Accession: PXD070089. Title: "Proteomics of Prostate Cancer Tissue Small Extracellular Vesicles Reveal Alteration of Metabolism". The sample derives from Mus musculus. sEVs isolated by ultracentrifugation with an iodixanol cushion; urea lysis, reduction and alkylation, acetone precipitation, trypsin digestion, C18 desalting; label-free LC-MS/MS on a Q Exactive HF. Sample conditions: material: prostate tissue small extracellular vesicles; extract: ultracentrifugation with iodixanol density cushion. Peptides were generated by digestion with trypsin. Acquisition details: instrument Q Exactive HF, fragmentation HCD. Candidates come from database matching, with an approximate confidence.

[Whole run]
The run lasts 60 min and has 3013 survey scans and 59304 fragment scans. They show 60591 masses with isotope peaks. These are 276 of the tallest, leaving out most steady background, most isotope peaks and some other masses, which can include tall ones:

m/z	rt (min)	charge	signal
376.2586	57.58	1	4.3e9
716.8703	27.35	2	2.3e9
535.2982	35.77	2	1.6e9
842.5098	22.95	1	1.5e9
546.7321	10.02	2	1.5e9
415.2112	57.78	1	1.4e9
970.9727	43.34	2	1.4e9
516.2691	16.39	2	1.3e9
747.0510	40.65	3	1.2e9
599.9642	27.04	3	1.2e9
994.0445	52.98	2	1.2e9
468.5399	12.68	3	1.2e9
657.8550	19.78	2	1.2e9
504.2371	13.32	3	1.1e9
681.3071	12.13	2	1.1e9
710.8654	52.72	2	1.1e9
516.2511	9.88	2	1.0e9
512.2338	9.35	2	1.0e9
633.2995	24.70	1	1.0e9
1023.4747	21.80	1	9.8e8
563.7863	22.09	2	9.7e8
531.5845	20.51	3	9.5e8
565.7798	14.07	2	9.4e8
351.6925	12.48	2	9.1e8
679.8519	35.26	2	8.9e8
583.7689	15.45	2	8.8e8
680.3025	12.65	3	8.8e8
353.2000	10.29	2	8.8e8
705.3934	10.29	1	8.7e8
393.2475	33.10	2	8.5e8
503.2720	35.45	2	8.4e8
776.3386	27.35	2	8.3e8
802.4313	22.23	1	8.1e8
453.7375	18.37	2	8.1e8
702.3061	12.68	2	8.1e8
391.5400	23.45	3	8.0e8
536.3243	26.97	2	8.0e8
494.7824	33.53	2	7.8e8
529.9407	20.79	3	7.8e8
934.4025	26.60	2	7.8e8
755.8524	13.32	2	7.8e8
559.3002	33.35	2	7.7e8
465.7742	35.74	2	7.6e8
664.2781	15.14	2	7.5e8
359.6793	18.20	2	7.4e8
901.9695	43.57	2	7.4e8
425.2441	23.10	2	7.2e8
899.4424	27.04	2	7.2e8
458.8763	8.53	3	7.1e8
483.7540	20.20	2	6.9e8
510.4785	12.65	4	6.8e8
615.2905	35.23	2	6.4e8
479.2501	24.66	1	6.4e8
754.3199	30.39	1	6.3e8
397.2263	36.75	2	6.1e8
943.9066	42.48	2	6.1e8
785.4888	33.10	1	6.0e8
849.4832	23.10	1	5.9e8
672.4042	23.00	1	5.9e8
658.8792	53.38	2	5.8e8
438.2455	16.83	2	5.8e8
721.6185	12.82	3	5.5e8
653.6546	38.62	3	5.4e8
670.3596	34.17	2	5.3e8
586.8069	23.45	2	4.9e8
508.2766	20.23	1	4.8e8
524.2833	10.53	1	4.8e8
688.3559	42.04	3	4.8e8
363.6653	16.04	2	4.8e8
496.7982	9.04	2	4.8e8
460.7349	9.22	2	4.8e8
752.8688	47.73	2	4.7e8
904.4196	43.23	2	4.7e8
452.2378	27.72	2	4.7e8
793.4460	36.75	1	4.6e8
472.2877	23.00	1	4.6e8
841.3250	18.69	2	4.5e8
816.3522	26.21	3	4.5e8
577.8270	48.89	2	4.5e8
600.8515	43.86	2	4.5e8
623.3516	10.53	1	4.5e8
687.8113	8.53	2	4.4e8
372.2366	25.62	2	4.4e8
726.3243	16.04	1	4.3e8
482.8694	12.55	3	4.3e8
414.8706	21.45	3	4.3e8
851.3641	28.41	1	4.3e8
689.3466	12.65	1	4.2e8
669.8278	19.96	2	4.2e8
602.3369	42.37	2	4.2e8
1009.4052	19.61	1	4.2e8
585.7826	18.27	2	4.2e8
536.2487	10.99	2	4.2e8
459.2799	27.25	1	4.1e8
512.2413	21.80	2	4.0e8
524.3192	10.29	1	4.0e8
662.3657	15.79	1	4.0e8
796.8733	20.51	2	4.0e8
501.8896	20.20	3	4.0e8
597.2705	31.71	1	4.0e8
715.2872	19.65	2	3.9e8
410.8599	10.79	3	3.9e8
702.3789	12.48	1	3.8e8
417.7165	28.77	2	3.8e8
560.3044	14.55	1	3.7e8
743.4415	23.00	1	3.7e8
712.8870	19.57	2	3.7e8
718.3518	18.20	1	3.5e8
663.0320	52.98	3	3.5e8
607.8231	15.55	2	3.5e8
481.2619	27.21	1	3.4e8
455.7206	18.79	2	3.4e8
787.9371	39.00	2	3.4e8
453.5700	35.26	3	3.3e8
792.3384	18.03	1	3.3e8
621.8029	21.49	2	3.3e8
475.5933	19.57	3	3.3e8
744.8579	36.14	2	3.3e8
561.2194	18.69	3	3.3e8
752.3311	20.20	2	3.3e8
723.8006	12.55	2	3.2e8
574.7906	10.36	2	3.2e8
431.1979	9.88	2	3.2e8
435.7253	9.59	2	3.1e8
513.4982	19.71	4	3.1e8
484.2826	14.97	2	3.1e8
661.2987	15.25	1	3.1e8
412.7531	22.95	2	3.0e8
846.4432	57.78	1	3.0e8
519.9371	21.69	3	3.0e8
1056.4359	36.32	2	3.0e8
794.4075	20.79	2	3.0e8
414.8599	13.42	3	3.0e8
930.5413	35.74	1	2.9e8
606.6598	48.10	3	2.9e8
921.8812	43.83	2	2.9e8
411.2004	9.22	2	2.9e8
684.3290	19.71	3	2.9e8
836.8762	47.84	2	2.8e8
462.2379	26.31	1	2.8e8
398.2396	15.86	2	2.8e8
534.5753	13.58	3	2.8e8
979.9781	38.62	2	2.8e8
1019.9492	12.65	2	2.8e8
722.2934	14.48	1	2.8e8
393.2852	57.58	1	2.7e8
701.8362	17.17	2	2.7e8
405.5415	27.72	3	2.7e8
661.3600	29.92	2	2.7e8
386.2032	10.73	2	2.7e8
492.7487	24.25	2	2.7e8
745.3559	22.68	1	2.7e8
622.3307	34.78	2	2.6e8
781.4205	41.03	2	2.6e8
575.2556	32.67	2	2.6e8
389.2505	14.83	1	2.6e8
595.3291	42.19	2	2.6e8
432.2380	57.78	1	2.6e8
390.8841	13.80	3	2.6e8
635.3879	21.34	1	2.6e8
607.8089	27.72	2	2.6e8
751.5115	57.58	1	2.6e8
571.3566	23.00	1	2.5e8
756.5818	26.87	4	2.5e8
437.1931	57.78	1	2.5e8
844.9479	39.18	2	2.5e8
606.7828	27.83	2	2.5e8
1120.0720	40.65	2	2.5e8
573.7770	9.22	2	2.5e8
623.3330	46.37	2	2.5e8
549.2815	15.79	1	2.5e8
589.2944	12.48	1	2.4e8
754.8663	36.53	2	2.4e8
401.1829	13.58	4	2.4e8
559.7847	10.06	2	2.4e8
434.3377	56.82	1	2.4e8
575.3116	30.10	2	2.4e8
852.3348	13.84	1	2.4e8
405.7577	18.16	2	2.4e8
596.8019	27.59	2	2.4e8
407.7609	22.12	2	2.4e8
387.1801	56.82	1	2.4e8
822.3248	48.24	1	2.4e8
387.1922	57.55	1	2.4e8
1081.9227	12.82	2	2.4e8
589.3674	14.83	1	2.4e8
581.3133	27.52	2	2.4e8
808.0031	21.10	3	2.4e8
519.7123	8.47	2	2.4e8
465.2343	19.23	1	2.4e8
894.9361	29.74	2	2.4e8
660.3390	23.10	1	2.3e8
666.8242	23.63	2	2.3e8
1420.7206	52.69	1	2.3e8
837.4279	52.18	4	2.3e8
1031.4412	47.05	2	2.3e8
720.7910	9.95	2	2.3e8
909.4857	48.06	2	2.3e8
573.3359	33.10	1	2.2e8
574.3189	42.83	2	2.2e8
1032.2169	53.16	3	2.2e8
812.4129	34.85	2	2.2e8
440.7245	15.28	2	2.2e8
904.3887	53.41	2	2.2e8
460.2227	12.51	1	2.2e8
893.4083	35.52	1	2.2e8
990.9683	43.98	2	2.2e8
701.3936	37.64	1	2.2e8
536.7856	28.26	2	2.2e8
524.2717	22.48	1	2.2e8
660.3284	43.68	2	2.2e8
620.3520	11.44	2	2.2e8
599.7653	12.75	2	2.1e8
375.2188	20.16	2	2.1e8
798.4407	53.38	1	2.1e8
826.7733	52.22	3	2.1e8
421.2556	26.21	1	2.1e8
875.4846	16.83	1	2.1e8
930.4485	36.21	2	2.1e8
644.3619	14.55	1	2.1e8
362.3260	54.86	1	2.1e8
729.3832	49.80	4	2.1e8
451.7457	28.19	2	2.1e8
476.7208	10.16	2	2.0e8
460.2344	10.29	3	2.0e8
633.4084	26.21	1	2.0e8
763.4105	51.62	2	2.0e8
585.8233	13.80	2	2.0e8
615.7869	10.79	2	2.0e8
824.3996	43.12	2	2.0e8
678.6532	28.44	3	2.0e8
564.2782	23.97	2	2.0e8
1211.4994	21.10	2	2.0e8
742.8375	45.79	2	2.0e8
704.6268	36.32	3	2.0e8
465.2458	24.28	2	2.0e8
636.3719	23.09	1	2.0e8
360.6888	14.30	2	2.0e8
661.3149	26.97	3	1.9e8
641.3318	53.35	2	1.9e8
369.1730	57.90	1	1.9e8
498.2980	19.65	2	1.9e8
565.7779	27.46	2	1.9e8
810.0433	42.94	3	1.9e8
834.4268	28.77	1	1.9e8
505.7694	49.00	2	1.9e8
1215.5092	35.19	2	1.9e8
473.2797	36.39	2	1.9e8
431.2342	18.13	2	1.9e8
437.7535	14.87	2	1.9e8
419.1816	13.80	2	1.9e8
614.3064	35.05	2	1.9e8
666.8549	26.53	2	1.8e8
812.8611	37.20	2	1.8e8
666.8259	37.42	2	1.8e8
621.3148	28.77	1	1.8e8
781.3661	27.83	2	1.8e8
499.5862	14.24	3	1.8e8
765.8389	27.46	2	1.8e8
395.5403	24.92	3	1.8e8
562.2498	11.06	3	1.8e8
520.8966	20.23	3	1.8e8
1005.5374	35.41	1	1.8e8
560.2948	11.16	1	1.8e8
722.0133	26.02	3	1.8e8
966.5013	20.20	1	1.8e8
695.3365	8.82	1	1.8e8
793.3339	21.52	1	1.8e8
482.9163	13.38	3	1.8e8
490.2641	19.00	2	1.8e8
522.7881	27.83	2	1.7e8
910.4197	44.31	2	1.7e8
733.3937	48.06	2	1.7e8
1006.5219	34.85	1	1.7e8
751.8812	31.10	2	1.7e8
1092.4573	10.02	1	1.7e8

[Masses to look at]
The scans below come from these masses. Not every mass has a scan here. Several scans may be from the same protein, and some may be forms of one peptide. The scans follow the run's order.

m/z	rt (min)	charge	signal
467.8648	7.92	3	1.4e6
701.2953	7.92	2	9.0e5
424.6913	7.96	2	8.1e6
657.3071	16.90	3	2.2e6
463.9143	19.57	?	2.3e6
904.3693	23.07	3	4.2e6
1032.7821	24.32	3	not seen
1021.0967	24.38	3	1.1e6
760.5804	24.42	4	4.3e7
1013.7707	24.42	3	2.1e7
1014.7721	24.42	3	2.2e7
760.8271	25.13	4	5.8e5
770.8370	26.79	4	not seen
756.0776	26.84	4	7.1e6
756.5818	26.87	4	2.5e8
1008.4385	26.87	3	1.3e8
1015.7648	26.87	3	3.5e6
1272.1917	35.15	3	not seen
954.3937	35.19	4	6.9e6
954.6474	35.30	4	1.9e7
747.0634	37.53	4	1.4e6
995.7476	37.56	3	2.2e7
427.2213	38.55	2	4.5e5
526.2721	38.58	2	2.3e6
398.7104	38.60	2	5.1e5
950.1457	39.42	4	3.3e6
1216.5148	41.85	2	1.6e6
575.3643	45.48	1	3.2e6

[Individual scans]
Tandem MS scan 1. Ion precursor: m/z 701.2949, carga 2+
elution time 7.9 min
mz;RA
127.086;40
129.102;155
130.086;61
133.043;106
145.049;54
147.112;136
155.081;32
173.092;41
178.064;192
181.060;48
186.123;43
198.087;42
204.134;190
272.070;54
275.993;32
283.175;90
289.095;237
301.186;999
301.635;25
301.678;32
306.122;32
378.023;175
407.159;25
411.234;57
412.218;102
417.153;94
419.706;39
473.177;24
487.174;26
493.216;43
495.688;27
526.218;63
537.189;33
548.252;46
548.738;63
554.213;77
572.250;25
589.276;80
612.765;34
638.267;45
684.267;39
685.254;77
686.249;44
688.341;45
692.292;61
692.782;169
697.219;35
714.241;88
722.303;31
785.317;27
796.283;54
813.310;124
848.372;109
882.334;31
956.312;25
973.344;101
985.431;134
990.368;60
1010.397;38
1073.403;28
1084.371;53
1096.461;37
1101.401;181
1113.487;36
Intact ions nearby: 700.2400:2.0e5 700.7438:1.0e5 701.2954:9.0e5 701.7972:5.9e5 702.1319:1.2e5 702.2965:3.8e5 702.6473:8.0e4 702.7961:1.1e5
Assignment: C(cam)QQHC(cam)VC(cam)QPGK [firm]
Annotation: y3 at 301.186, b2 at 289.095, y2 at 204.134, b8 at 1101.401, precursor-NH3^2 at 692.782, y1-H2O at 129.102, y1 at 147.112, y8 at 985.431, b6 at 813.310, y7 at 848.372, a1 at 133.043, y4-NH3 at 412.218, b7 at 973.344, b3 at 417.153, y3-H2O at 283.175, b5 at 714.241, y5 at 589.276, b4 at 554.213, a4 at 526.218, y9-NH3^2 at 548.738, precursor-H2O^2 at 692.292, y1-NH3 at 130.086, y4-H2O at 411.234, b2-NH3 at 272.070, b6-NH3 at 796.283, b8-NH3 at 1084.371, y6 at 688.341, a5 at 686.249, y8^2 at 493.216, y2-H2O at 186.123, int(PG-CO) at 127.086, y9-NH3 at 1096.461, y9 at 1113.487, b5-NH3 at 697.219, y10-NH3^2 at 612.765, b4-NH3 at 537.189, int(PG) at 155.081, a8 at 1073.403, a6 at 785.317, b7^2 at 487.174, y5-NH3 at 572.250, b6^2 at 407.159, b7-NH3 at 956.312

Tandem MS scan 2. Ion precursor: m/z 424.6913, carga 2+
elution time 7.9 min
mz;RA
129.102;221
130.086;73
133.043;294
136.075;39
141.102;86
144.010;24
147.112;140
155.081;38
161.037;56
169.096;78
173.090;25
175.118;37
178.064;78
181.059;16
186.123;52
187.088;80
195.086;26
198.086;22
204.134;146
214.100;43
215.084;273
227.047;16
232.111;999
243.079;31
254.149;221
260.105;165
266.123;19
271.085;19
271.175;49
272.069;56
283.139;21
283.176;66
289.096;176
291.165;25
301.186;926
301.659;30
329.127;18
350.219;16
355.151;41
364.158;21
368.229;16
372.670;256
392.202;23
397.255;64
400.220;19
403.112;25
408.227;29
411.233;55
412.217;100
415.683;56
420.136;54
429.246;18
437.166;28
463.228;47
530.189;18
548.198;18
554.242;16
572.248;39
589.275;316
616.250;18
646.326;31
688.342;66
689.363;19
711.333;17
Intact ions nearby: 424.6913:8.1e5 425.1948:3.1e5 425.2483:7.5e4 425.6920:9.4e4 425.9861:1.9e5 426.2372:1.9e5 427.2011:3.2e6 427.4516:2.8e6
Compared with scan 1, the neutral mass is about 553.21 Da lighter. The peaks in common include scan 1's y1, y2, y3, y5 and y6. Shifted by that mass: scan 1's b6 to 260.105 (b2 here), b7 to 420.136 (b3 here), b8 to 548.198 (b4 here).
Assignment: C(cam)VC(cam)QPGK [firm]
Annotation: a2 at 232.111, y3 at 301.186, y5 at 589.275, a1 at 133.043, y1-H2O at 129.102, int(C(cam)Q) at 289.096, b2 at 260.105, y2 at 204.134, y1 at 147.112, y4-NH3 at 412.217, y1-NH3 at 130.086, y3-H2O at 283.176, y6 at 688.342, precursor-H2O^2 at 415.683, y4-H2O at 411.233, b3 at 420.136, y2-H2O at 186.123, y5-NH3 at 572.248, int(PG) at 155.081, int(QPG) at 283.139, b4-H2O at 530.189, y4 at 429.246, b4 at 548.198

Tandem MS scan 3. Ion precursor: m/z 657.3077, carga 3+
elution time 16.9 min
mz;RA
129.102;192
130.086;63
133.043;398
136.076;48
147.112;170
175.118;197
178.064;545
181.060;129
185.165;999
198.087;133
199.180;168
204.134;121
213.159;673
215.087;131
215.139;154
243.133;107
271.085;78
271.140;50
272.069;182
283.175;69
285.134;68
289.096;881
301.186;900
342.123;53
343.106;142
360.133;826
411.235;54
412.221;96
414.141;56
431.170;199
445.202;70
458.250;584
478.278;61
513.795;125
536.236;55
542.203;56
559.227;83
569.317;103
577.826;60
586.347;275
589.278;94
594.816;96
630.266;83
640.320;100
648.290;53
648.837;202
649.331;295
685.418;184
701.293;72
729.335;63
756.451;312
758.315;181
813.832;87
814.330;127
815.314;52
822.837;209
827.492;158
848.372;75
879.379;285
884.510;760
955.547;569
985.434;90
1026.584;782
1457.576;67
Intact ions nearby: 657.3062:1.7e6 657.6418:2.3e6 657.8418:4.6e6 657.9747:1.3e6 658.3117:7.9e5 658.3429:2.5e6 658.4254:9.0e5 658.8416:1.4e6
Compared with scan 1, the neutral mass is about 568.33 Da heavier. Recurring here: that scan's y1, y2, y3, y5, y7 and y8.
Assignment: VLIENC(cam)QQHC(cam)VC(cam)QPGK [firm]
Annotation: a2 at 185.165, y3 at 301.186, b2 at 213.159, C(cam) immonium at 133.043, y14^2 at 879.379, y13^2 at 822.837, y1-H2O at 129.102, y12^2 at 758.315, y1 at 147.112, y13-NH3^2 at 814.330, y2 at 204.134, y4-NH3 at 412.221, y5 at 589.278, y8 at 985.434, y13-H2O^2 at 813.832, y7 at 848.372, y11^2 at 701.293, y3-H2O at 283.175, y1-NH3 at 130.086, y4-H2O at 411.235

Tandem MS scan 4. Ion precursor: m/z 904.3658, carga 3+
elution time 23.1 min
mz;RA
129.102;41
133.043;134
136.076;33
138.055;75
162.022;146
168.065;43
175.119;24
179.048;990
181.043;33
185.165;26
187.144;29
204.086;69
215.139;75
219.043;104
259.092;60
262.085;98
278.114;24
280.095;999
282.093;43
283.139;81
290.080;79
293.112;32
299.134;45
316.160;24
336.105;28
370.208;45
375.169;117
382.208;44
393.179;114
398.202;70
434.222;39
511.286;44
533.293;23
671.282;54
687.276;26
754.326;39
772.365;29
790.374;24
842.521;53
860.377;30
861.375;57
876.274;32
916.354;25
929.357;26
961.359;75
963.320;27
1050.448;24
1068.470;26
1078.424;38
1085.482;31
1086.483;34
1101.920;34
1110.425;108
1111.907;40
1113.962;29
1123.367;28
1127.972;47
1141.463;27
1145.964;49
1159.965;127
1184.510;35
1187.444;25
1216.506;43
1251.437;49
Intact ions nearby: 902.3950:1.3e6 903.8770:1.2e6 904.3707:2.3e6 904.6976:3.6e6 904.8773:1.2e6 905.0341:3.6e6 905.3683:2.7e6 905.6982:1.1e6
Assignment: GMM(ox)C(cam)QDHSC(cam)KPGQVC(cam)EPSGGVLTC(cam) [tentative]; or GM(ox)MC(cam)QDHSC(cam)KPGQVC(cam)EPSGGVLTC(cam) [speculative]
Annotation for the first candidate: y2 at 280.095, y1 at 179.048, C(cam) immonium at 133.043, b21^2 at 1159.965, y3-H2O at 375.169, y3 at 393.179, b20^2 at 1110.425, y2-H2O at 262.085, int(PGQ) at 283.139, int(C(cam)E) at 290.080, int(LT) at 215.139, b16^2 at 961.359, int(PSGGV) at 398.202, int(PGQVC(cam)E) at 671.282, b10 at 1251.437, int(PSGG) at 299.134, int(PGQV) at 382.208, int(PSGGVL) at 511.286, b22^2 at 1216.506, b20-NH3^2 at 1101.920, b7 at 876.274, int(LT-CO) at 187.144, y8-H2O at 772.365, b3 at 336.105, b8 at 963.320, b10-CH4SO at 1187.444, y8 at 790.374

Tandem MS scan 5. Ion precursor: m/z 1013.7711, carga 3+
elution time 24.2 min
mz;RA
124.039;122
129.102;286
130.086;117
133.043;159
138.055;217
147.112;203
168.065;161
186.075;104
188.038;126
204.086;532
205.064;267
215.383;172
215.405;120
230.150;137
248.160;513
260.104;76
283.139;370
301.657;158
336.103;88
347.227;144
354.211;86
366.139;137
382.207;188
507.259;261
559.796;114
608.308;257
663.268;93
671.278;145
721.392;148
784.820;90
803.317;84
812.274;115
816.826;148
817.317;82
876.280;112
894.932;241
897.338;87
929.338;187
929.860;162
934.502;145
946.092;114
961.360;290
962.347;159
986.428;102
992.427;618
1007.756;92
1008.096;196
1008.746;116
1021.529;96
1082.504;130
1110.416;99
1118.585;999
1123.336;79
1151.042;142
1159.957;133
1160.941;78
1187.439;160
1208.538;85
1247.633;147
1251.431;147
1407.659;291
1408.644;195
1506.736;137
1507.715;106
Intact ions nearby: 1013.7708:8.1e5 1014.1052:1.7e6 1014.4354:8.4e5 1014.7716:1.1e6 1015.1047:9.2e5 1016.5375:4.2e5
Assignment: GM(ox)MC(cam)QDHSC(cam)KPGQVC(cam)EPSGGVLTC(cam)VTK [good]
Annotation: y11 at 1118.585, precursor-CH4SO^3 at 992.427, y2 at 248.160, int(PGQ) at 283.139, y13 at 1407.659, b16^2 at 961.360, y1-H2O at 129.102, b2 at 205.064, y4 at 507.259, y5 at 608.308, y17^2 at 894.932, y1 at 147.112, precursor-NH3^3 at 1008.096, int(PGQV) at 382.207, b10-CH4SO at 1187.439, C(cam) immonium at 133.043, y6 at 721.392, b14^2 at 816.826, y12 at 1247.633, b10 at 1251.431, y9 at 934.502, int(PGQVC(cam)E) at 671.278, y3 at 347.227, y21^2 at 1151.042, y2-H2O at 230.150, y14 at 1506.736, b21^2 at 1159.957, y20^2 at 1082.504, y1-NH3 at 130.086, b7-CH4SO at 812.274, y11^2 at 559.796, b7 at 876.280, b20^2 at 1110.416, y10 at 1021.529, precursor-H2O^3 at 1007.756, b3 at 336.103, y22^2 at 1208.538, b9 at 1123.336, int(VC(cam)) at 260.104

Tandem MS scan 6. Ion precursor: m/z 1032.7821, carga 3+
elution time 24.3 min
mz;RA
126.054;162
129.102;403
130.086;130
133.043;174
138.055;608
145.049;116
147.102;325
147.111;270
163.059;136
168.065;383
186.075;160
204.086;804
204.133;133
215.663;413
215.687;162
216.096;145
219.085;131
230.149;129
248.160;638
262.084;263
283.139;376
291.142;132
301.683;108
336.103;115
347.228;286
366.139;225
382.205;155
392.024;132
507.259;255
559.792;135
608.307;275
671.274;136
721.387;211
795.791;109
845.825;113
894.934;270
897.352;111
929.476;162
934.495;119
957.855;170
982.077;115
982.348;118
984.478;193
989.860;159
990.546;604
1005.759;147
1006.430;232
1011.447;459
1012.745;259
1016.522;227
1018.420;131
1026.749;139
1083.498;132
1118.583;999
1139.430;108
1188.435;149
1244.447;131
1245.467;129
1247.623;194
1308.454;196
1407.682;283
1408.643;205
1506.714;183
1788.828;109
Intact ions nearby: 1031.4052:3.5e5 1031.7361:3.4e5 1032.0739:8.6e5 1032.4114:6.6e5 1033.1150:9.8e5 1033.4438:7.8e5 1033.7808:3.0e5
Assignment: GMM(ox)C(cam)QD(cam)HSC(cam)KPGQVC(cam)EPSGGVLTC(cam)VTK [speculative]; or GM(ox)MC(cam)QDH(cam)SC(cam)KPGQVC(cam)EPSGGVLTC(cam)VTK [speculative]; or GM(ox)MC(cam)QD(cam)HSC(cam)KPGQVC(cam)EPSGGVLTC(cam)VTK [speculative]
Annotation for the first candidate: y11 at 1118.583, y2 at 248.160, y1-H2O at 129.102, int(PGQ) at 283.139, y3 at 347.228, y13 at 1407.682, y5 at 608.307, y17^2 at 894.934, y1 at 147.111, y4 at 507.259, y6 at 721.387, b10 at 1308.454, y12 at 1247.623, y14 at 1506.714, C(cam) immonium at 133.043, b16^2 at 989.860, int(PGQV) at 382.205, precursor-H2O^3 at 1026.749, int(PGQVC(cam)E) at 671.274, y11^2 at 559.792, b10-CH4SO at 1244.447, y1-NH3 at 130.086, y2-H2O at 230.149, y9 at 934.495, b3 at 336.103, y17 at 1788.828, b13^2 at 795.791

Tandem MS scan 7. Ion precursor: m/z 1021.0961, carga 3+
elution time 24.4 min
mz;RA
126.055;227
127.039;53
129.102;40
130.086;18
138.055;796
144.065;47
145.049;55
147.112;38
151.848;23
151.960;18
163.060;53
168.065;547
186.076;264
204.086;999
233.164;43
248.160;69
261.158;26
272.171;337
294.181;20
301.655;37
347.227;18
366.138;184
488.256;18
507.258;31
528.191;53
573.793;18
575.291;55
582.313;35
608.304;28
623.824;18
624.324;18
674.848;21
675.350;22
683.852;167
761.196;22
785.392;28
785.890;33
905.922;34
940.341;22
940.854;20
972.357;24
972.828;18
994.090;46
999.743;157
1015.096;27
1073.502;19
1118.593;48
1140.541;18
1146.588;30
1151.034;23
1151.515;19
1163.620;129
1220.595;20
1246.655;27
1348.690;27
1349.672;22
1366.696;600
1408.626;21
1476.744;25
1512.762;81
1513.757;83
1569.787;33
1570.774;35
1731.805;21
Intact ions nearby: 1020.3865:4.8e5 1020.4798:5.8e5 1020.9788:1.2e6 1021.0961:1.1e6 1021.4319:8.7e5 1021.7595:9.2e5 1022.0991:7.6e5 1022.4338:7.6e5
Assignment: no peptide assigned

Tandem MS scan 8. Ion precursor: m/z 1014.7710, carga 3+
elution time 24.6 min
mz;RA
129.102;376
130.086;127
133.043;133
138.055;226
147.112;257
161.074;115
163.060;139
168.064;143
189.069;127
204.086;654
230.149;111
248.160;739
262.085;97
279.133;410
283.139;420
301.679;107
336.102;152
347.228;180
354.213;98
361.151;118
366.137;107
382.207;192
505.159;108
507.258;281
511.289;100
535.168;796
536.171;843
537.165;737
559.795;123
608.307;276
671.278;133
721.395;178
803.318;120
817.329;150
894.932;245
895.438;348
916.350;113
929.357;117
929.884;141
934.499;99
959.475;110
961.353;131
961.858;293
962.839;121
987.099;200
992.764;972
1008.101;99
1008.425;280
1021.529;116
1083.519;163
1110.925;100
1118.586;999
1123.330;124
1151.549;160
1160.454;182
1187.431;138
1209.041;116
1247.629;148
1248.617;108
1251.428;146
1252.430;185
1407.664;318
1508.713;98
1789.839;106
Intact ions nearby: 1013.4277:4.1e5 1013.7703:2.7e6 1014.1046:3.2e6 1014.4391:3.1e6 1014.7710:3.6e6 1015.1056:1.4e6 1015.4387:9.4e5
Assignment: GMM(ox)C(cam)QDHSC(cam)KPGQ(deam)VC(cam)EPSGGVLTC(cam)VTK selected as M+2 [fair]; or GMM(ox)C(cam)QDHSC(cam)KPGQVC(cam)EPSGGVLTC(cam)VTK selected as M+3 [speculative]
Annotation for the first candidate: y11 at 1118.586, precursor-CH4SO^3 at 992.764, y2 at 248.160, y1-H2O at 129.102, y17^2 at 895.438, y13 at 1407.664, b16^2 at 961.858, y4 at 507.258, precursor-NH3^3 at 1008.425, y5 at 608.307, y1 at 147.112, b10+i at 1252.430, b21^2 at 1160.454, y3 at 347.228, y6 at 721.395, y21^2 at 1151.549, b3 at 336.102, b14^2 at 817.329, y12 at 1247.629, b10 at 1251.428, b10-CH4SO at 1187.431, C(cam) immonium at 133.043, y1-NH3 at 130.086, b2 at 189.069, b9 at 1123.330, y11^2 at 559.795, int(TC(cam)V) at 361.151, y10 at 1021.529, y22^2 at 1209.041, a2 at 161.074, y2-H2O at 230.149, y18^2 at 959.475, y17 at 1789.839, int(PSGGVL) at 511.289, b20^2 at 1110.925, precursor-H2O^3 at 1008.101, y9 at 934.499, int(TC(cam)) at 262.085

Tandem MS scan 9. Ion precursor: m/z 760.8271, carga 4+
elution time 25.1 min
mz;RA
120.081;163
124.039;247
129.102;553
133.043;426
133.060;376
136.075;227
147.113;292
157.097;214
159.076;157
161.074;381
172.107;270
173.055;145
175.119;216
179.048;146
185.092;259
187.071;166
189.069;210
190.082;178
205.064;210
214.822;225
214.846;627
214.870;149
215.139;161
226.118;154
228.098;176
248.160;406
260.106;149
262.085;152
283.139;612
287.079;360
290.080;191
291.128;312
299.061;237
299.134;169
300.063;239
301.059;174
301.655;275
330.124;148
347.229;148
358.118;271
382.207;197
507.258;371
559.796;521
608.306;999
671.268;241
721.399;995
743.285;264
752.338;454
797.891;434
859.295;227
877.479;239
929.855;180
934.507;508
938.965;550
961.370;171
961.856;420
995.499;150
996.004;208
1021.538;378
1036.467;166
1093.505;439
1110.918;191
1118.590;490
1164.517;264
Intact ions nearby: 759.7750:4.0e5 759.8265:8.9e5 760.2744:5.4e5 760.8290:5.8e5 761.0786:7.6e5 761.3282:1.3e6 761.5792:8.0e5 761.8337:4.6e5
Assignment: GMMC(cam)Q(deam)DHSC(cam)KP(ox)GQVC(cam)EPSGGVLTC(cam)VTK [tentative]; or GMM(ox)C(cam)QDHSC(cam)KPGQ(deam)VC(cam)EPSGGVLTC(cam)VTK [speculative]; or GM(ox)MC(cam)Q(deam)DHSC(cam)KPGQVC(cam)EPSGGVLTC(cam)VTK [speculative]; or GMM(ox)C(cam)Q(deam)DHSC(cam)KPGQVC(cam)EPSGGVLTC(cam)VTK [speculative]
Annotation for the first candidate: y5 at 608.306, y6 at 721.399, y1-H2O at 129.102, y11^2 at 559.796, y9 at 934.507, y11 at 1118.590, C(cam) immonium at 133.043, b16^2 at 961.856, y2 at 248.160, a2 at 161.074, y10 at 1021.538, y4 at 507.258, y1 at 147.113, y8 at 877.479, b2 at 189.069, b20^2 at 1110.918, int(P(ox)GQ) at 299.134, y3 at 347.229

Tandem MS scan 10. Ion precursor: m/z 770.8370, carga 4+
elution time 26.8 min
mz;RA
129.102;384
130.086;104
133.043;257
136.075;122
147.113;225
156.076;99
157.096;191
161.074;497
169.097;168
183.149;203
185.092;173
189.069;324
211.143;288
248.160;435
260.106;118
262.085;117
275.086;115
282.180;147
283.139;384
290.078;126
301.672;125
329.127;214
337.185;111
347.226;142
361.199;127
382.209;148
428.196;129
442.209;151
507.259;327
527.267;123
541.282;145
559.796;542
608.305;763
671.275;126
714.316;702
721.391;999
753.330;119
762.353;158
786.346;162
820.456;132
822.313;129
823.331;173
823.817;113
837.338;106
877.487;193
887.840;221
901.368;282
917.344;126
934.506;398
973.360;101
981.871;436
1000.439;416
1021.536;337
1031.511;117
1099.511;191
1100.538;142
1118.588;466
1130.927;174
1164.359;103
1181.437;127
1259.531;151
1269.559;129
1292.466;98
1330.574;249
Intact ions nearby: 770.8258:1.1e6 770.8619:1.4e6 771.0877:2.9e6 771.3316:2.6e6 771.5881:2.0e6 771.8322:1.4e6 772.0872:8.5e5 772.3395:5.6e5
Assignment: GMMC(cam)QDH(cam)SC(cam)KPGQVC(cam)EPSGGVLTC(cam)VTK [speculative]; or GMMC(cam)QD(cam)HSC(cam)KPGQVC(cam)EPSGGVLTC(cam)VTK [speculative]; or GMM(cam)C(cam)QDHSC(cam)KPGQVC(cam)EPSGGVLTC(cam)VTK [speculative]
Annotation for the first candidate: y6 at 721.391, y5 at 608.305, y11^2 at 559.796, a2 at 161.074, y11 at 1118.588, b16^2 at 981.871, y2 at 248.160, y9 at 934.506, y1-H2O at 129.102, int(PGQ) at 283.139, y10 at 1021.536, y4 at 507.259, b2 at 189.069, C(cam) immonium at 133.043, y1 at 147.113, y8 at 877.487, int(GV) at 157.096, b20^2 at 1130.927, int(PS) at 185.092, int(PGQV) at 382.209, y3 at 347.226, y7 at 820.456, y6^2 at 361.199, b15^2 at 917.344, int(C(cam)E) at 290.078, int(VC(cam)) at 260.106, int(TC(cam)) at 262.085, b14^2 at 837.338, y1-NH3 at 130.086, b9 at 1164.359, b16-NH3^2 at 973.360, b10 at 1292.466

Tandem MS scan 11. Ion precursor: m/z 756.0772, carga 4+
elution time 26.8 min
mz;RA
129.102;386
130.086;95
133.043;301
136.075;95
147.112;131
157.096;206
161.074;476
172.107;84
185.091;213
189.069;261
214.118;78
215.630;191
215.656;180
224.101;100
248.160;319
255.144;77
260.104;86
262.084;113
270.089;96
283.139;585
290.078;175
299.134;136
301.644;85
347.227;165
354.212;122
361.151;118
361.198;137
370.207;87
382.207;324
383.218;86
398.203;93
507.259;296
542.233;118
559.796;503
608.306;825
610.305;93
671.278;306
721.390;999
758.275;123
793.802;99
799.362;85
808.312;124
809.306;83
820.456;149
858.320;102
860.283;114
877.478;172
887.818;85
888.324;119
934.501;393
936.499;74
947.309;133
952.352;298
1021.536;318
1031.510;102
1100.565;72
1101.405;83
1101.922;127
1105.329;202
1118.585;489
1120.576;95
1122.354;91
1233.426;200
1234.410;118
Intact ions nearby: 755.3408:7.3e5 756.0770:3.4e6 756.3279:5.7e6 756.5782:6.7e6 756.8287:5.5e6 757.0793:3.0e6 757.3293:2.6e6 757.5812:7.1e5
Assignment: GMM(ox)C(cam)QDHS(-h2o)C(cam)KPGQVC(cam)EPSGGVLTC(cam)VTK [tentative]; or GMM(ox)C(cam)QD(-h2o)HSC(cam)KPGQVC(cam)EPSGGVLTC(cam)VTK [tentative]
Annotation for the first candidate: y6 at 721.390, y5 at 608.306, int(PGQ) at 283.139, y11^2 at 559.796, y11 at 1118.585, a2 at 161.074, y9 at 934.501, y1-H2O at 129.102, int(PGQV) at 382.207, y2 at 248.160, y10 at 1021.536, int(PGQVC(cam)E) at 671.278, C(cam) immonium at 133.043, b16^2 at 952.352, y4 at 507.259, b2 at 189.069, int(PS) at 185.091, int(GV) at 157.096, b9 at 1105.329, b10 at 1233.426, int(C(cam)E) at 290.078, y8 at 877.478, y3 at 347.227, y7 at 820.456, y6^2 at 361.198, int(PSGG) at 299.134, y1 at 147.112, b13^2 at 758.275, int(TC(cam)V) at 361.151, int(TC(cam)) at 262.084, y1-NH3 at 130.086, int(PSGGV) at 398.203, int(VC(cam)) at 260.104, b20^2 at 1101.405, int(GGV) at 214.118, y11-H2O at 1100.565

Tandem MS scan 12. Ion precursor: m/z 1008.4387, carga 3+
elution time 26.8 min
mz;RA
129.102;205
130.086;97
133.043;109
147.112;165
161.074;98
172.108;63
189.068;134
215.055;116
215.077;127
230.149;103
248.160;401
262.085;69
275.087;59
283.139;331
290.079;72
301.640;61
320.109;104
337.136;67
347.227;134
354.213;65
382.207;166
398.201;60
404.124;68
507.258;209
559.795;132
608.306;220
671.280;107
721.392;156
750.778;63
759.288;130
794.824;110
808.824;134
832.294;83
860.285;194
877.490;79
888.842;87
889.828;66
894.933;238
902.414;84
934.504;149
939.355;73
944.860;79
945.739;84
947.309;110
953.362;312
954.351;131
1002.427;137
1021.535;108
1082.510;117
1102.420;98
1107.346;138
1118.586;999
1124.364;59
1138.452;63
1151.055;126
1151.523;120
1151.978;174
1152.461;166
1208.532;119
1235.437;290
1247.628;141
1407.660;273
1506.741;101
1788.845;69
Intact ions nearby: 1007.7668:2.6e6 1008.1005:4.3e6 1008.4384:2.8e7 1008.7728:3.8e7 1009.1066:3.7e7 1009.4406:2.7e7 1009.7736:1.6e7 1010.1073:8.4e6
Against scan 5, the neutral mass is about 16.00 Da lighter. Shared peaks include that scan's y11, y11^2, y12, y13, y14, y17^2, y20^2 and y21^2. Moved by the same mass: scan 5's b2 to 189.068, b3 to 320.109, b7 to 860.285, b9 to 1107.346, b10 to 1235.437.
Assignment: GMMC(cam)QDHSC(cam)KPGQVC(cam)EPSGGVLTC(cam)VTK [firm]
Annotation: y11 at 1118.586, y2 at 248.160, int(PGQ) at 283.139, b16^2 at 953.362, b10 at 1235.437, y13 at 1407.660, y17^2 at 894.933, y5 at 608.306, y4 at 507.258, y1-H2O at 129.102, b7 at 860.285, int(PGQV) at 382.207, y1 at 147.112, y6 at 721.392, y9 at 934.504, y12 at 1247.628, b9 at 1107.346, precursor-H2O^3 at 1002.427, b14^2 at 808.824, b2 at 189.068, y3 at 347.227, y11^2 at 559.795, b13^2 at 759.288, y21^2 at 1151.055, y20^2 at 1082.510, b8 at 947.309, C(cam) immonium at 133.043, y10 at 1021.535, int(PGQVC(cam)E) at 671.280, b3 at 320.109, y2-H2O at 230.149, y14 at 1506.741, a2 at 161.074, b20^2 at 1102.420, y1-NH3 at 130.086, b15^2 at 888.842, a7 at 832.294, b16-NH3^2 at 944.860, y8 at 877.490, int(C(cam)E) at 290.079, int(TC(cam)) at 262.085, y17 at 1788.845, int(C(cam)QD) at 404.124, b13-NH3^2 at 750.778, int(PSGGV) at 398.201

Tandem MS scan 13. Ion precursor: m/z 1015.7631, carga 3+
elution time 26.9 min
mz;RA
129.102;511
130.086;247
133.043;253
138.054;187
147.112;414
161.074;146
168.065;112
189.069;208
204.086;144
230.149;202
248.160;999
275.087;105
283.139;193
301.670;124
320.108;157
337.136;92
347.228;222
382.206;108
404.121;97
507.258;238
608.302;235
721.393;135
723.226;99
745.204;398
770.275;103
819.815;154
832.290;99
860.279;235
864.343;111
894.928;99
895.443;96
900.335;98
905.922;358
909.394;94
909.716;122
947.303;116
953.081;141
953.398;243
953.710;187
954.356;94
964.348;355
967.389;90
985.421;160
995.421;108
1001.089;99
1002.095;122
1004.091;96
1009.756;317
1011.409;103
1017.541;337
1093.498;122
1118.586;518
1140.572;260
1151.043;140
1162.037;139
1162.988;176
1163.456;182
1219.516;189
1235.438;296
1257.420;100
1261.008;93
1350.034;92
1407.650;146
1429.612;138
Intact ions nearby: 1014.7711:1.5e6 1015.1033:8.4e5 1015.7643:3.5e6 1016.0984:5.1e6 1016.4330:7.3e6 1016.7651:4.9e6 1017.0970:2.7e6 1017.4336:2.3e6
Assignment: unidentified

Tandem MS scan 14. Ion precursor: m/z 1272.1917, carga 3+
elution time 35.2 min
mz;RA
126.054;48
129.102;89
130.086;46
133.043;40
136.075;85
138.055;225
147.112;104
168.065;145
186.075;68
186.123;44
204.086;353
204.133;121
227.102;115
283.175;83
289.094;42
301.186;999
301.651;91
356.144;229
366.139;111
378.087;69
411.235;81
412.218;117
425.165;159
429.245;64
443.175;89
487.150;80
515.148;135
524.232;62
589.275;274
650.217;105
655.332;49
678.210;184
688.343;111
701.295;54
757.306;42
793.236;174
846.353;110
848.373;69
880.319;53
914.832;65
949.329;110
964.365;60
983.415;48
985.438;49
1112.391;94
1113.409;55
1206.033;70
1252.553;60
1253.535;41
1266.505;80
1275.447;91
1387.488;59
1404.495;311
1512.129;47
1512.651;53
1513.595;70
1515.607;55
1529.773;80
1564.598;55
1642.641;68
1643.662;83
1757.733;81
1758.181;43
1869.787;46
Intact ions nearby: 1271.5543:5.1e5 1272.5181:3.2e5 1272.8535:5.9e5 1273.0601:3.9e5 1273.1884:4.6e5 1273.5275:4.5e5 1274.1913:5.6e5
Against scan 3, the neutral mass is about 1844.65 Da heavier. Shared peaks include scan 3's y1, y2, y3, y5, y7, y8 and y11^2.
Assignment: C(cam)GC(cam)HYNGVYYEPEESVLIENC(cam)QQHC(cam)VC(cam)QPGK [good]
Annotation: y3 at 301.186, y5 at 589.275, int(EPE) at 356.144, b5 at 678.210, b4 at 515.148, y2 at 204.133, y4-NH3 at 412.218, int(EP) at 227.102, y6 at 688.343, a5 at 650.217, y1 at 147.112, y1-H2O at 129.102, int(PEES) at 443.175, Y immonium at 136.075, y3-H2O at 283.175, y14 at 1757.733, y4-H2O at 411.235, a4 at 487.150, y7 at 848.373, b3 at 378.087, b15-NH3^2 at 914.832, y4 at 429.245, b16-NH3^2 at 964.365, y12 at 1515.607, y11^2 at 701.295, y8 at 985.438, int(PEESVL) at 655.332, y1-NH3 at 130.086, y2-H2O at 186.123, int(C(cam)Q) at 289.094, a1 at 133.043

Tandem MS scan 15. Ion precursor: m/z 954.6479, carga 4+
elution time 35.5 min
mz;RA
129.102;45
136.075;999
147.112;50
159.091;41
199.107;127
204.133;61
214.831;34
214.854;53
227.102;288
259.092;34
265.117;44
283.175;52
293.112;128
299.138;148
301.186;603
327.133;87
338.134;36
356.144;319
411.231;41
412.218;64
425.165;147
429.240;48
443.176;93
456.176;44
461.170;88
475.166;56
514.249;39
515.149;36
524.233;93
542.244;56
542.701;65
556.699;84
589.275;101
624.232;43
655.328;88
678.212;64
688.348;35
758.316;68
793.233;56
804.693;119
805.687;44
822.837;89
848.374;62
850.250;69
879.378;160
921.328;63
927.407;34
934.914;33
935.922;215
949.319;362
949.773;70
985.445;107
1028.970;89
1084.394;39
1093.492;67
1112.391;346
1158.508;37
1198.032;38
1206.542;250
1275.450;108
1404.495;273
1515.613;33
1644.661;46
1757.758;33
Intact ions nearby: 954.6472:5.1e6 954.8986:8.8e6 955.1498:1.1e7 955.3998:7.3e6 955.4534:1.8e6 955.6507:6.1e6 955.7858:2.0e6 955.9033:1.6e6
Relative to scan 14, the neutral mass is about 1.01 Da heavier. Recurring here: scan 14's y3, y4, y5, y6, y7, y8, y12 and y14.
Assignment: C(cam)GC(cam)HYN(deam)GVYYEPEESVLIENC(cam)QQHC(cam)VC(cam)QPGK [firm]
Annotation: Y immonium at 136.075, y3 at 301.186, b8 at 949.319, b9 at 1112.391, int(EPE) at 356.144, int(EP) at 227.102, b11 at 1404.495, y20^2 at 1206.542, y15^2 at 935.922, y14^2 at 879.378, int(YY-CO) at 299.138, int(YE) at 293.112, int(EP-CO) at 199.107, y20^3 at 804.693, b10 at 1275.450, y8 at 985.445, y5 at 589.275, int(PEES) at 443.176, y13^2 at 822.837, y17^2 at 1028.970, int(PEESVL) at 655.328, int(YY) at 327.133, b9^2 at 556.699, b7 at 850.250, y12^2 at 758.316, y18^2 at 1093.492, y4-NH3 at 412.218, b5 at 678.212, a8 at 921.328, y7 at 848.374, y2 at 204.133, b6 at 793.233, b8^2 at 475.166, int(PEESV) at 542.244, y3-H2O at 283.175, y1 at 147.112, y4 at 429.240, y13 at 1644.661, y1-H2O at 129.102, int(YYE) at 456.176, int(YE-CO) at 265.117, y4-H2O at 411.231, a9 at 1084.394, y20-NH3^2 at 1198.032, int(EPE-H2O) at 338.134, b4 at 515.149, y6 at 688.348, int(EE) at 259.092, y15-NH3^2 at 927.407, y12 at 1515.613, y14 at 1757.758

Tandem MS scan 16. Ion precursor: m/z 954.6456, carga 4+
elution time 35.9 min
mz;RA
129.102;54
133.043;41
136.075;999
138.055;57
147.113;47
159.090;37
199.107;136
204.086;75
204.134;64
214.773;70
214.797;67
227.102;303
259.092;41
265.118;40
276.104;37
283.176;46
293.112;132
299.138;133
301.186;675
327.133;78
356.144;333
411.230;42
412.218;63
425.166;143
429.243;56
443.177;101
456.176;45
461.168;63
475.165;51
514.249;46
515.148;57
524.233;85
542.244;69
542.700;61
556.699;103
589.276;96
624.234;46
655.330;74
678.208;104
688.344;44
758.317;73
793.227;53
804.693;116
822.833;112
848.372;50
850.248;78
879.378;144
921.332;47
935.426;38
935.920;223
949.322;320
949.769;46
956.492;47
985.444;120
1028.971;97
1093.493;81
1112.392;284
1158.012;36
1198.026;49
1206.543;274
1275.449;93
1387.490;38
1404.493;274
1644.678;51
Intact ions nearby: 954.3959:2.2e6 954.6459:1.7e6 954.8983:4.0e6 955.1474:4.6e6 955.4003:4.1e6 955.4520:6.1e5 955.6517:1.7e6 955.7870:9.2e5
Same precursor as scan 15 and at about the same time. Shared peaks include scan 15's y13, y13^2, y14^2, y15^2, y17^2, y18^2, y20^2 and y20^3.
Assignment: C(cam)GC(cam)HYN(deam)GVYYEPEESVLIENC(cam)QQHC(cam)VC(cam)QPGK [firm]
Annotation: Y immonium at 136.075, y3 at 301.186, int(EPE) at 356.144, b8 at 949.322, int(EP) at 227.102, b9 at 1112.392, b11 at 1404.493, y20^2 at 1206.543, y15^2 at 935.920, y14^2 at 879.378, int(EP-CO) at 199.107, int(YY-CO) at 299.138, int(YE) at 293.112, y8 at 985.444, y20^3 at 804.693, y13^2 at 822.833, b5 at 678.208, b9^2 at 556.699, int(PEES) at 443.177, y17^2 at 1028.971, y5 at 589.276, b10 at 1275.449, y18^2 at 1093.493, int(YY) at 327.133, b7 at 850.248, int(PEESVL) at 655.330, y12^2 at 758.317, int(PEESV) at 542.244, y2 at 204.134, y4-NH3 at 412.218, b4 at 515.148, y4 at 429.243, y1-H2O at 129.102, b6 at 793.227, b8^2 at 475.165, y13 at 1644.678, y7 at 848.372, y20-NH3^2 at 1198.026, y1 at 147.113, a8 at 921.332, y3-H2O at 283.176, int(YYE) at 456.176, y6 at 688.344, int(EE) at 259.092, a1 at 133.043, int(YE-CO) at 265.118, y19^2 at 1158.012

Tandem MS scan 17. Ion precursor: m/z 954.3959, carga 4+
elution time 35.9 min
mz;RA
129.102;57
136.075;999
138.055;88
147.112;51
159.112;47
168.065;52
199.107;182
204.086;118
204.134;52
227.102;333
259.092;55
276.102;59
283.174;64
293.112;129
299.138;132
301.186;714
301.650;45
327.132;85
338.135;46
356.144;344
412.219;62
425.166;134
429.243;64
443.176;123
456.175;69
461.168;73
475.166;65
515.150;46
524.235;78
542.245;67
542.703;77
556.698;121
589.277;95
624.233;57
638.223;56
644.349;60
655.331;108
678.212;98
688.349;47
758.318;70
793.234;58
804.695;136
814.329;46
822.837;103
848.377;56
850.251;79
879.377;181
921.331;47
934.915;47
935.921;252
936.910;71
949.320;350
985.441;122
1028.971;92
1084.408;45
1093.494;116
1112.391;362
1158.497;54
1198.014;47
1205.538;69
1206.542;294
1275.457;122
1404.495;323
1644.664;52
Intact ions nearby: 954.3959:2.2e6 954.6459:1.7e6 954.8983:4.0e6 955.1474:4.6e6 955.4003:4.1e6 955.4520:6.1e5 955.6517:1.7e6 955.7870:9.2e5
Same neutral mass as scan 14, at another charge. The peaks in common include scan 14's y1, y2, y3, y4, y5, y6, y7 and y8.
Assignment: C(cam)GC(cam)HYNGVYYEPEESVLIENC(cam)QQHC(cam)VC(cam)QPGK [good]
Annotation: Y immonium at 136.075, y3 at 301.186, int(EPE) at 356.144, int(EP) at 227.102, y20^2 at 1206.542, y15^2 at 935.921, int(EP-CO) at 199.107, y14^2 at 879.377, y20^3 at 804.695, int(YY-CO) at 299.138, int(YE) at 293.112, int(PEES) at 443.176, y8 at 985.441, y18^2 at 1093.494, int(PEESVL) at 655.331, y13^2 at 822.837, b5 at 678.212, y5 at 589.277, y17^2 at 1028.971, int(YY) at 327.132, y12^2 at 758.318, int(YYE) at 456.175, int(PEESV) at 542.245, y4 at 429.243, y3-H2O at 283.174, y4-NH3 at 412.219, y1-H2O at 129.102, y7 at 848.377, int(EE) at 259.092, y13 at 1644.664, y2 at 204.134, y1 at 147.112, y20-NH3^2 at 1198.014, y6 at 688.349, b4 at 515.150, int(EPE-H2O) at 338.135, y13-NH3^2 at 814.329

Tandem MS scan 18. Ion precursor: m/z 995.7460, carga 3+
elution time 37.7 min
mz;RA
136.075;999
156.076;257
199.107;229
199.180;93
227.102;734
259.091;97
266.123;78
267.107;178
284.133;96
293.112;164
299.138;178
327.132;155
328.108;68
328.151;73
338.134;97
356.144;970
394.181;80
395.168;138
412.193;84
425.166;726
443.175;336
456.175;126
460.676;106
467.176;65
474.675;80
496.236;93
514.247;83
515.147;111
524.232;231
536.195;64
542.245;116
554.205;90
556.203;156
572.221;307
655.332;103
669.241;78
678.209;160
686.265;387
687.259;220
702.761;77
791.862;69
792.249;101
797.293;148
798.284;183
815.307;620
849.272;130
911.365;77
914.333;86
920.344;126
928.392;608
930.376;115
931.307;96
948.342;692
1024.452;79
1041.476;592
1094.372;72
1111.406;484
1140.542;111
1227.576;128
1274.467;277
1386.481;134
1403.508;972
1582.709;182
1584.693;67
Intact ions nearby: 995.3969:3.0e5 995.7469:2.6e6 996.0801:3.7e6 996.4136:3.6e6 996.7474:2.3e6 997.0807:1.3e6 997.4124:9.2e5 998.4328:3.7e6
Compared with scan 14, the neutral mass is about 829.34 Da lighter. Recurring here: that scan's b4 and b5. Moved by the same mass: that scan's y12 to 686.265 (y5 here), y14 to 928.392 (y7 here).
Assignment: C(cam)GC(cam)HYNGVYYEPEESVLIENC(cam)QQH [firm]
Annotation: Y immonium at 136.075, b11 at 1403.508, int(EPE) at 356.144, int(EP) at 227.102, b8 at 948.342, y6 at 815.307, y7 at 928.392, y8 at 1041.476, b9 at 1111.406, y5 at 686.265, int(PEES) at 443.175, y4 at 572.221, b10 at 1274.467, y1 at 156.076, int(EP-CO) at 199.107, y6-NH3 at 798.284, y13 at 1582.709, int(YY-CO) at 299.138, y2-NH3 at 267.107, int(YE) at 293.112, b5 at 678.209, b9^2 at 556.203, int(YY) at 327.132, y6-H2O at 797.293, y3-NH3 at 395.168, b11-NH3 at 1386.481, b7 at 849.272, y10 at 1227.576, a8 at 920.344, int(YYE) at 456.175, int(PEESV) at 542.245, y9 at 1140.542, b4 at 515.147, int(PEESVL) at 655.332, b6 at 792.249, int(EPE-H2O) at 338.134, int(EE) at 259.091, y2 at 284.133, b8-NH3 at 931.307, b15-H2O^2 at 914.333, y3 at 412.193, b8^2 at 474.675, y3-H2O at 394.181, y8-NH3 at 1024.452, y2-H2O at 266.123, y5-NH3 at 669.241, y7-NH3 at 911.365, b9-NH3 at 1094.372, y13^2 at 791.862

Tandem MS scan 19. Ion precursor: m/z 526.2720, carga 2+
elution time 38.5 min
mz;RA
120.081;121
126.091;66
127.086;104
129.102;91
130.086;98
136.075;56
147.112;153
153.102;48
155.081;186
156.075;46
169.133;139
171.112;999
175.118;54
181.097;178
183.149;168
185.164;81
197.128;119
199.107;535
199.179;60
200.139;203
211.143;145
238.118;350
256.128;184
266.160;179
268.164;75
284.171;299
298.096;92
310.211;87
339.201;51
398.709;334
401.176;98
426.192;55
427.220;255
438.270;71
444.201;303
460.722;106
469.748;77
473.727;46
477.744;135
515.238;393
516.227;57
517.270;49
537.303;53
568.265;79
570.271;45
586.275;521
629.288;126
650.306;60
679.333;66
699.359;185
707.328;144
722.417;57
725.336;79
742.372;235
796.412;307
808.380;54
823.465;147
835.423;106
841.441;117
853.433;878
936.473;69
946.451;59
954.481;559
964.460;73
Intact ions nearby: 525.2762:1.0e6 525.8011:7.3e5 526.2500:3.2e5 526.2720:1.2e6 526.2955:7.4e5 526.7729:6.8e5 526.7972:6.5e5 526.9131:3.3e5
Assignment: PTGPLAAC(cam)HK [firm]
Annotation: a2 at 171.112, y8 at 853.433, y9 at 954.481, b2 at 199.107, y5 at 586.275, y4 at 515.238, b3-H2O at 238.118, y7^2 at 398.709, y7 at 796.412, y3 at 444.201, y2 at 284.171, y8^2 at 427.220, int(GP) at 155.081, y6 at 699.359, b3 at 256.128, y2-H2O at 266.160, b2-H2O at 181.097, int(PL-CO) at 183.149, y1 at 147.112, int(PL) at 211.143, y9^2 at 477.744, int(GP-CO) at 127.086, y1-NH3 at 130.086, int(C(cam)H) at 298.096, y1-H2O at 129.102, int(GPL) at 268.164, y9-H2O at 936.473, int(PLAAC(cam)H) at 650.306, y3-H2O at 426.192, b6 at 537.303, int(GPLA) at 339.201, precursor-H2O^2 at 517.270

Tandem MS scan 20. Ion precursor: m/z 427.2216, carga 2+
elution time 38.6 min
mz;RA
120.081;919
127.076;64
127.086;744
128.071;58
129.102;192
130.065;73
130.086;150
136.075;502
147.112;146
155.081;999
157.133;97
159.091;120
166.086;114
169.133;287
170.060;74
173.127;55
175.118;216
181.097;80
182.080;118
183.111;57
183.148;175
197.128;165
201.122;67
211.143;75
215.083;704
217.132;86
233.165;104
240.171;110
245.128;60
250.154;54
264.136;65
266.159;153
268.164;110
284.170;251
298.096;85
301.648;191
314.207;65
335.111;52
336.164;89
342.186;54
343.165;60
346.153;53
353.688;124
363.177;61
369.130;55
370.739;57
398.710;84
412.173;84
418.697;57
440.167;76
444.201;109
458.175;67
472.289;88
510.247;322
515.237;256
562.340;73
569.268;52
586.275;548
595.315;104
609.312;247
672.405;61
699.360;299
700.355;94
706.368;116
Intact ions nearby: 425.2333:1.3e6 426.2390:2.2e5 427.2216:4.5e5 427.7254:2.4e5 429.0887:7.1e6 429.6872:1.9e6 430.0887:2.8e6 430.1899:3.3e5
Against scan 19, the neutral mass is about 198.10 Da lighter. Shared peaks include scan 19's y1, y2, y3, y4, y5, y6 and y7^2.
Assignment: GPLAAC(cam)HK [firm]
Annotation: b2 at 155.081, a2 at 127.086, y5 at 586.275, y6 at 699.360, y4 at 515.237, y2 at 284.170, y1-H2O at 129.102, y2-H2O at 266.159, y1-NH3 at 130.086, y1 at 147.112, a3 at 240.171, b3 at 268.164, y3 at 444.201, y7^2 at 398.710, int(AAC(cam)H) at 440.167, int(AC(cam)H) at 369.130, b3-H2O at 250.154

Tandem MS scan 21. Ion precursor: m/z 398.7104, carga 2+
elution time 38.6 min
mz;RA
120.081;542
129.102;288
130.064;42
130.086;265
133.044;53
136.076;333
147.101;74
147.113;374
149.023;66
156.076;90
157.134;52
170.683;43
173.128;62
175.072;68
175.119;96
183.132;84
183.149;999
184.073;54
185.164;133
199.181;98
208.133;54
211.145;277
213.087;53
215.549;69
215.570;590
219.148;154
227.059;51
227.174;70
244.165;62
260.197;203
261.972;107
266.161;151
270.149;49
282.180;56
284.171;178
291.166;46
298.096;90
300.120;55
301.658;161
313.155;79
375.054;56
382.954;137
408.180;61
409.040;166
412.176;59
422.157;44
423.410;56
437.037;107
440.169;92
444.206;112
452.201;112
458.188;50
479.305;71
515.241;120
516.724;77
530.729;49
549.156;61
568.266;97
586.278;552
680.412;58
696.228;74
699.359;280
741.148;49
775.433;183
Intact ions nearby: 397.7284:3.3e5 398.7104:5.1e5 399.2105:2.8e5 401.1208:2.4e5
Relative to scan 20, this peptide measures about 57.02 Da lighter. Recurring here: scan 20's y1, y2, y3, y4, y5 and y6. Shifted by that mass: scan 20's b3 to 211.145 (b2 here).
Assignment: PLAAC(cam)HK [firm]
Annotation: a2 at 183.149, y5 at 586.278, y1 at 147.113, y1-H2O at 129.102, y6 at 699.359, b2 at 211.145, y1-NH3 at 130.086, y2 at 284.171, y2-H2O at 266.161, y4 at 515.241, y3 at 444.206, int(AAC(cam)H) at 440.169, b3 at 282.180, C(cam) immonium at 133.044

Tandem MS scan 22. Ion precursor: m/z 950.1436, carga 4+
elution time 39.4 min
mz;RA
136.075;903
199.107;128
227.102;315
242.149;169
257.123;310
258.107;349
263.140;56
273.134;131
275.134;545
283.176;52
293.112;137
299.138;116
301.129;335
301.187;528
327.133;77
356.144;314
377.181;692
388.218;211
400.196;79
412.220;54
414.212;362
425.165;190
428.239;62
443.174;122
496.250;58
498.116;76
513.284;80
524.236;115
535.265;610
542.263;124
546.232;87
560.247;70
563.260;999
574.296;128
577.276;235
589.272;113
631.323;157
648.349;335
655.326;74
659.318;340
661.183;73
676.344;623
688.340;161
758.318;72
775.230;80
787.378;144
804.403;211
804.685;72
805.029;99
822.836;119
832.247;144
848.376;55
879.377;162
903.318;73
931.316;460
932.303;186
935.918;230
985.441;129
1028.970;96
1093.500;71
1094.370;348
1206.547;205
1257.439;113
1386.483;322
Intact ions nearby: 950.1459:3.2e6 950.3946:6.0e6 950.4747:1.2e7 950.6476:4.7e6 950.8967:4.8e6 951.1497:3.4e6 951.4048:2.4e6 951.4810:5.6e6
Compared with scan 14, this peptide measures about 17.01 Da lighter. Shared peaks include that scan's y3, y5, y6, y7 and y8.
Assignment: C(pyrocam)GC(cam)HYNGVYYEPEESVLIENC(cam)QQHC(cam)VC(cam)QPGK [fair]
Annotation: Y immonium at 136.075, y3 at 301.187, b8 at 931.316, b9 at 1094.370, b11 at 1386.483, int(EPE) at 356.144, y15^2 at 935.918, y20^2 at 1206.547, y14^2 at 879.377, y6 at 688.340, b7 at 832.247, y8 at 985.441, int(PEES) at 443.174, y13^2 at 822.836, b10 at 1257.439, y5 at 589.272, y17^2 at 1028.970, b6 at 775.230, b4 at 498.116, int(PEESVL) at 655.326, a8 at 903.318, b5 at 661.183, y20^3 at 804.685, y12^2 at 758.318, y18^2 at 1093.500, y7 at 848.376, y4-NH3 at 412.220, y3-H2O at 283.176

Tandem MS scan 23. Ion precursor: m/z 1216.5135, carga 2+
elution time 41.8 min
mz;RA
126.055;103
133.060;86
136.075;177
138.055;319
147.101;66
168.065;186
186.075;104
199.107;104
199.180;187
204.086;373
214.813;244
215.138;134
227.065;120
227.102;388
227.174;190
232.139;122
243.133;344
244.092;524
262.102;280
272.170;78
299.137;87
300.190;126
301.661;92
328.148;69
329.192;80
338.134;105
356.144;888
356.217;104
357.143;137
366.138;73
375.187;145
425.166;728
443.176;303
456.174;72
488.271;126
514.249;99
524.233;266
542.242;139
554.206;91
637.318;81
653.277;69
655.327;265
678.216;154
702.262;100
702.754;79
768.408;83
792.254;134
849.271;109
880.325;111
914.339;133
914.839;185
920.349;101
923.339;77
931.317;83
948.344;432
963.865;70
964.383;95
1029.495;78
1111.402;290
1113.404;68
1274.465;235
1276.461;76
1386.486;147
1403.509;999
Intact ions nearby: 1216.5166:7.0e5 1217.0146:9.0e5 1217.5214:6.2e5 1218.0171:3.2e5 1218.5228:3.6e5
Against scan 18, this peptide measures about 553.20 Da lighter. Recurring here: scan 18's b5, b6, b7, b8, b9, b10 and b11. Moved by the same mass: that scan's y5 to 133.060 (y1 here), y6 to 262.102 (y2 here), y7 to 375.187 (y3 here), y8 to 488.271 (y4 here), y13 to 1029.495 (y9 here).
Assignment: C(cam)GC(cam)HYNGVYYEPEESVLIEN [firm]
Annotation: b11 at 1403.509, int(EPE) at 356.144, y2-H2O at 244.092, b8 at 948.344, int(PEES) at 443.176, b9 at 1111.402, y2 at 262.102, int(PEESVL) at 655.327, b10 at 1274.465, b15-NH3^2 at 914.839, Y immonium at 136.075, b5 at 678.216, b11-NH3 at 1386.486, y3 at 375.187, int(PEESV) at 542.242, b6 at 792.254, b15-H2O^2 at 914.339, y4 at 488.271, int(SVL) at 300.190, b7 at 849.271, int(EPE-H2O) at 338.134, int(LIE) at 356.217, a8 at 920.349, b11^2 at 702.262, y1 at 133.060, b8-NH3 at 931.317, y9 at 1029.495, b15^2 at 923.339, int(YYE) at 456.174, b16-H2O^2 at 963.865

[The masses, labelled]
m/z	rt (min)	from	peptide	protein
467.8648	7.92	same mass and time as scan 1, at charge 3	C(cam)QQHC(cam)VC(cam)QPGK	Fcgbpl1
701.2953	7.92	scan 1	C(cam)QQHC(cam)VC(cam)QPGK	Fcgbpl1
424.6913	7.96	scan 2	C(cam)VC(cam)QPGK	Fcgbpl1
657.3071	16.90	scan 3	VLIENC(cam)QQHC(cam)VC(cam)QPGK	Fcgbpl1
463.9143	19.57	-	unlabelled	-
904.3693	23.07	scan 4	GMM(ox)C(cam)QDHSC(cam)KPGQVC(cam)EPSGGVLTC(cam) (site uncertain)	Fcgbpl1
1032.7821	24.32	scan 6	GMM(ox)C(cam)QD(cam)HSC(cam)KPGQVC(cam)EPSGGVLTC(cam)VTK (only a guess)	Fcgbpl1, if the peptide is right
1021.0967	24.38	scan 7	unlabelled	-
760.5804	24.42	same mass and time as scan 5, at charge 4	GM(ox)MC(cam)QDHSC(cam)KPGQVC(cam)EPSGGVLTC(cam)VTK	Fcgbpl1
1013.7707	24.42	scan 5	GM(ox)MC(cam)QDHSC(cam)KPGQVC(cam)EPSGGVLTC(cam)VTK	Fcgbpl1
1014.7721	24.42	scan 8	GMM(ox)C(cam)QDHSC(cam)KPGQ(deam)VC(cam)EPSGGVLTC(cam)VTK selected as M+2 (uncertain)	Fcgbpl1
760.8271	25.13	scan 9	GMMC(cam)Q(deam)DHSC(cam)KP(ox)GQVC(cam)EPSGGVLTC(cam)VTK (only a guess)	Fcgbpl1, if the peptide is right
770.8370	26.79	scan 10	GMMC(cam)QDH(cam)SC(cam)KPGQVC(cam)EPSGGVLTC(cam)VTK (only a guess)	Fcgbpl1, if the peptide is right
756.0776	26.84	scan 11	GMM(ox)C(cam)QDHS(-h2o)C(cam)KPGQVC(cam)EPSGGVLTC(cam)VTK (only a guess)	Fcgbpl1, if the peptide is right
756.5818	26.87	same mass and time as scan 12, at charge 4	GMMC(cam)QDHSC(cam)KPGQVC(cam)EPSGGVLTC(cam)VTK	Fcgbpl1
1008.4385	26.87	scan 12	GMMC(cam)QDHSC(cam)KPGQVC(cam)EPSGGVLTC(cam)VTK	Fcgbpl1
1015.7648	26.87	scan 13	unlabelled	-
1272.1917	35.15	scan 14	C(cam)GC(cam)HYNGVYYEPEESVLIENC(cam)QQHC(cam)VC(cam)QPGK	Fcgbpl1
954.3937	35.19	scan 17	C(cam)GC(cam)HYNGVYYEPEESVLIENC(cam)QQHC(cam)VC(cam)QPGK	Fcgbpl1
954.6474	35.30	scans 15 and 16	C(cam)GC(cam)HYN(deam)GVYYEPEESVLIENC(cam)QQHC(cam)VC(cam)QPGK	Fcgbpl1
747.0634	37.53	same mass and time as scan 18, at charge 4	C(cam)GC(cam)HYNGVYYEPEESVLIENC(cam)QQH	Fcgbpl1
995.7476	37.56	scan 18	C(cam)GC(cam)HYNGVYYEPEESVLIENC(cam)QQH	Fcgbpl1
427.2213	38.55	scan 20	GPLAAC(cam)HK	Fcgbpl1
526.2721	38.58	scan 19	PTGPLAAC(cam)HK	Fcgbpl1
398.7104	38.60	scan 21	PLAAC(cam)HK	Fcgbpl1
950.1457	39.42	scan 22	C(pyrocam)GC(cam)HYNGVYYEPEESVLIENC(cam)QQHC(cam)VC(cam)QPGK (uncertain)	Fcgbpl1, if the peptide is right
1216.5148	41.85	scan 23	C(cam)GC(cam)HYNGVYYEPEESVLIEN	Fcgbpl1
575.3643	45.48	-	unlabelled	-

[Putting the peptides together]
- Scans 1, 2, 3, 4, 5, 8, 12, 14, 15, 16, 17, 18, 19, 20, 21 and 23: 11 peptides of Mucin-2 (Fcgbpl1, E9PVG8). These scans cover residues 1046-1055 and 1164-1221 of its 2581 residues. Scans 6, 9, 10, 11 and 22 may belong here too.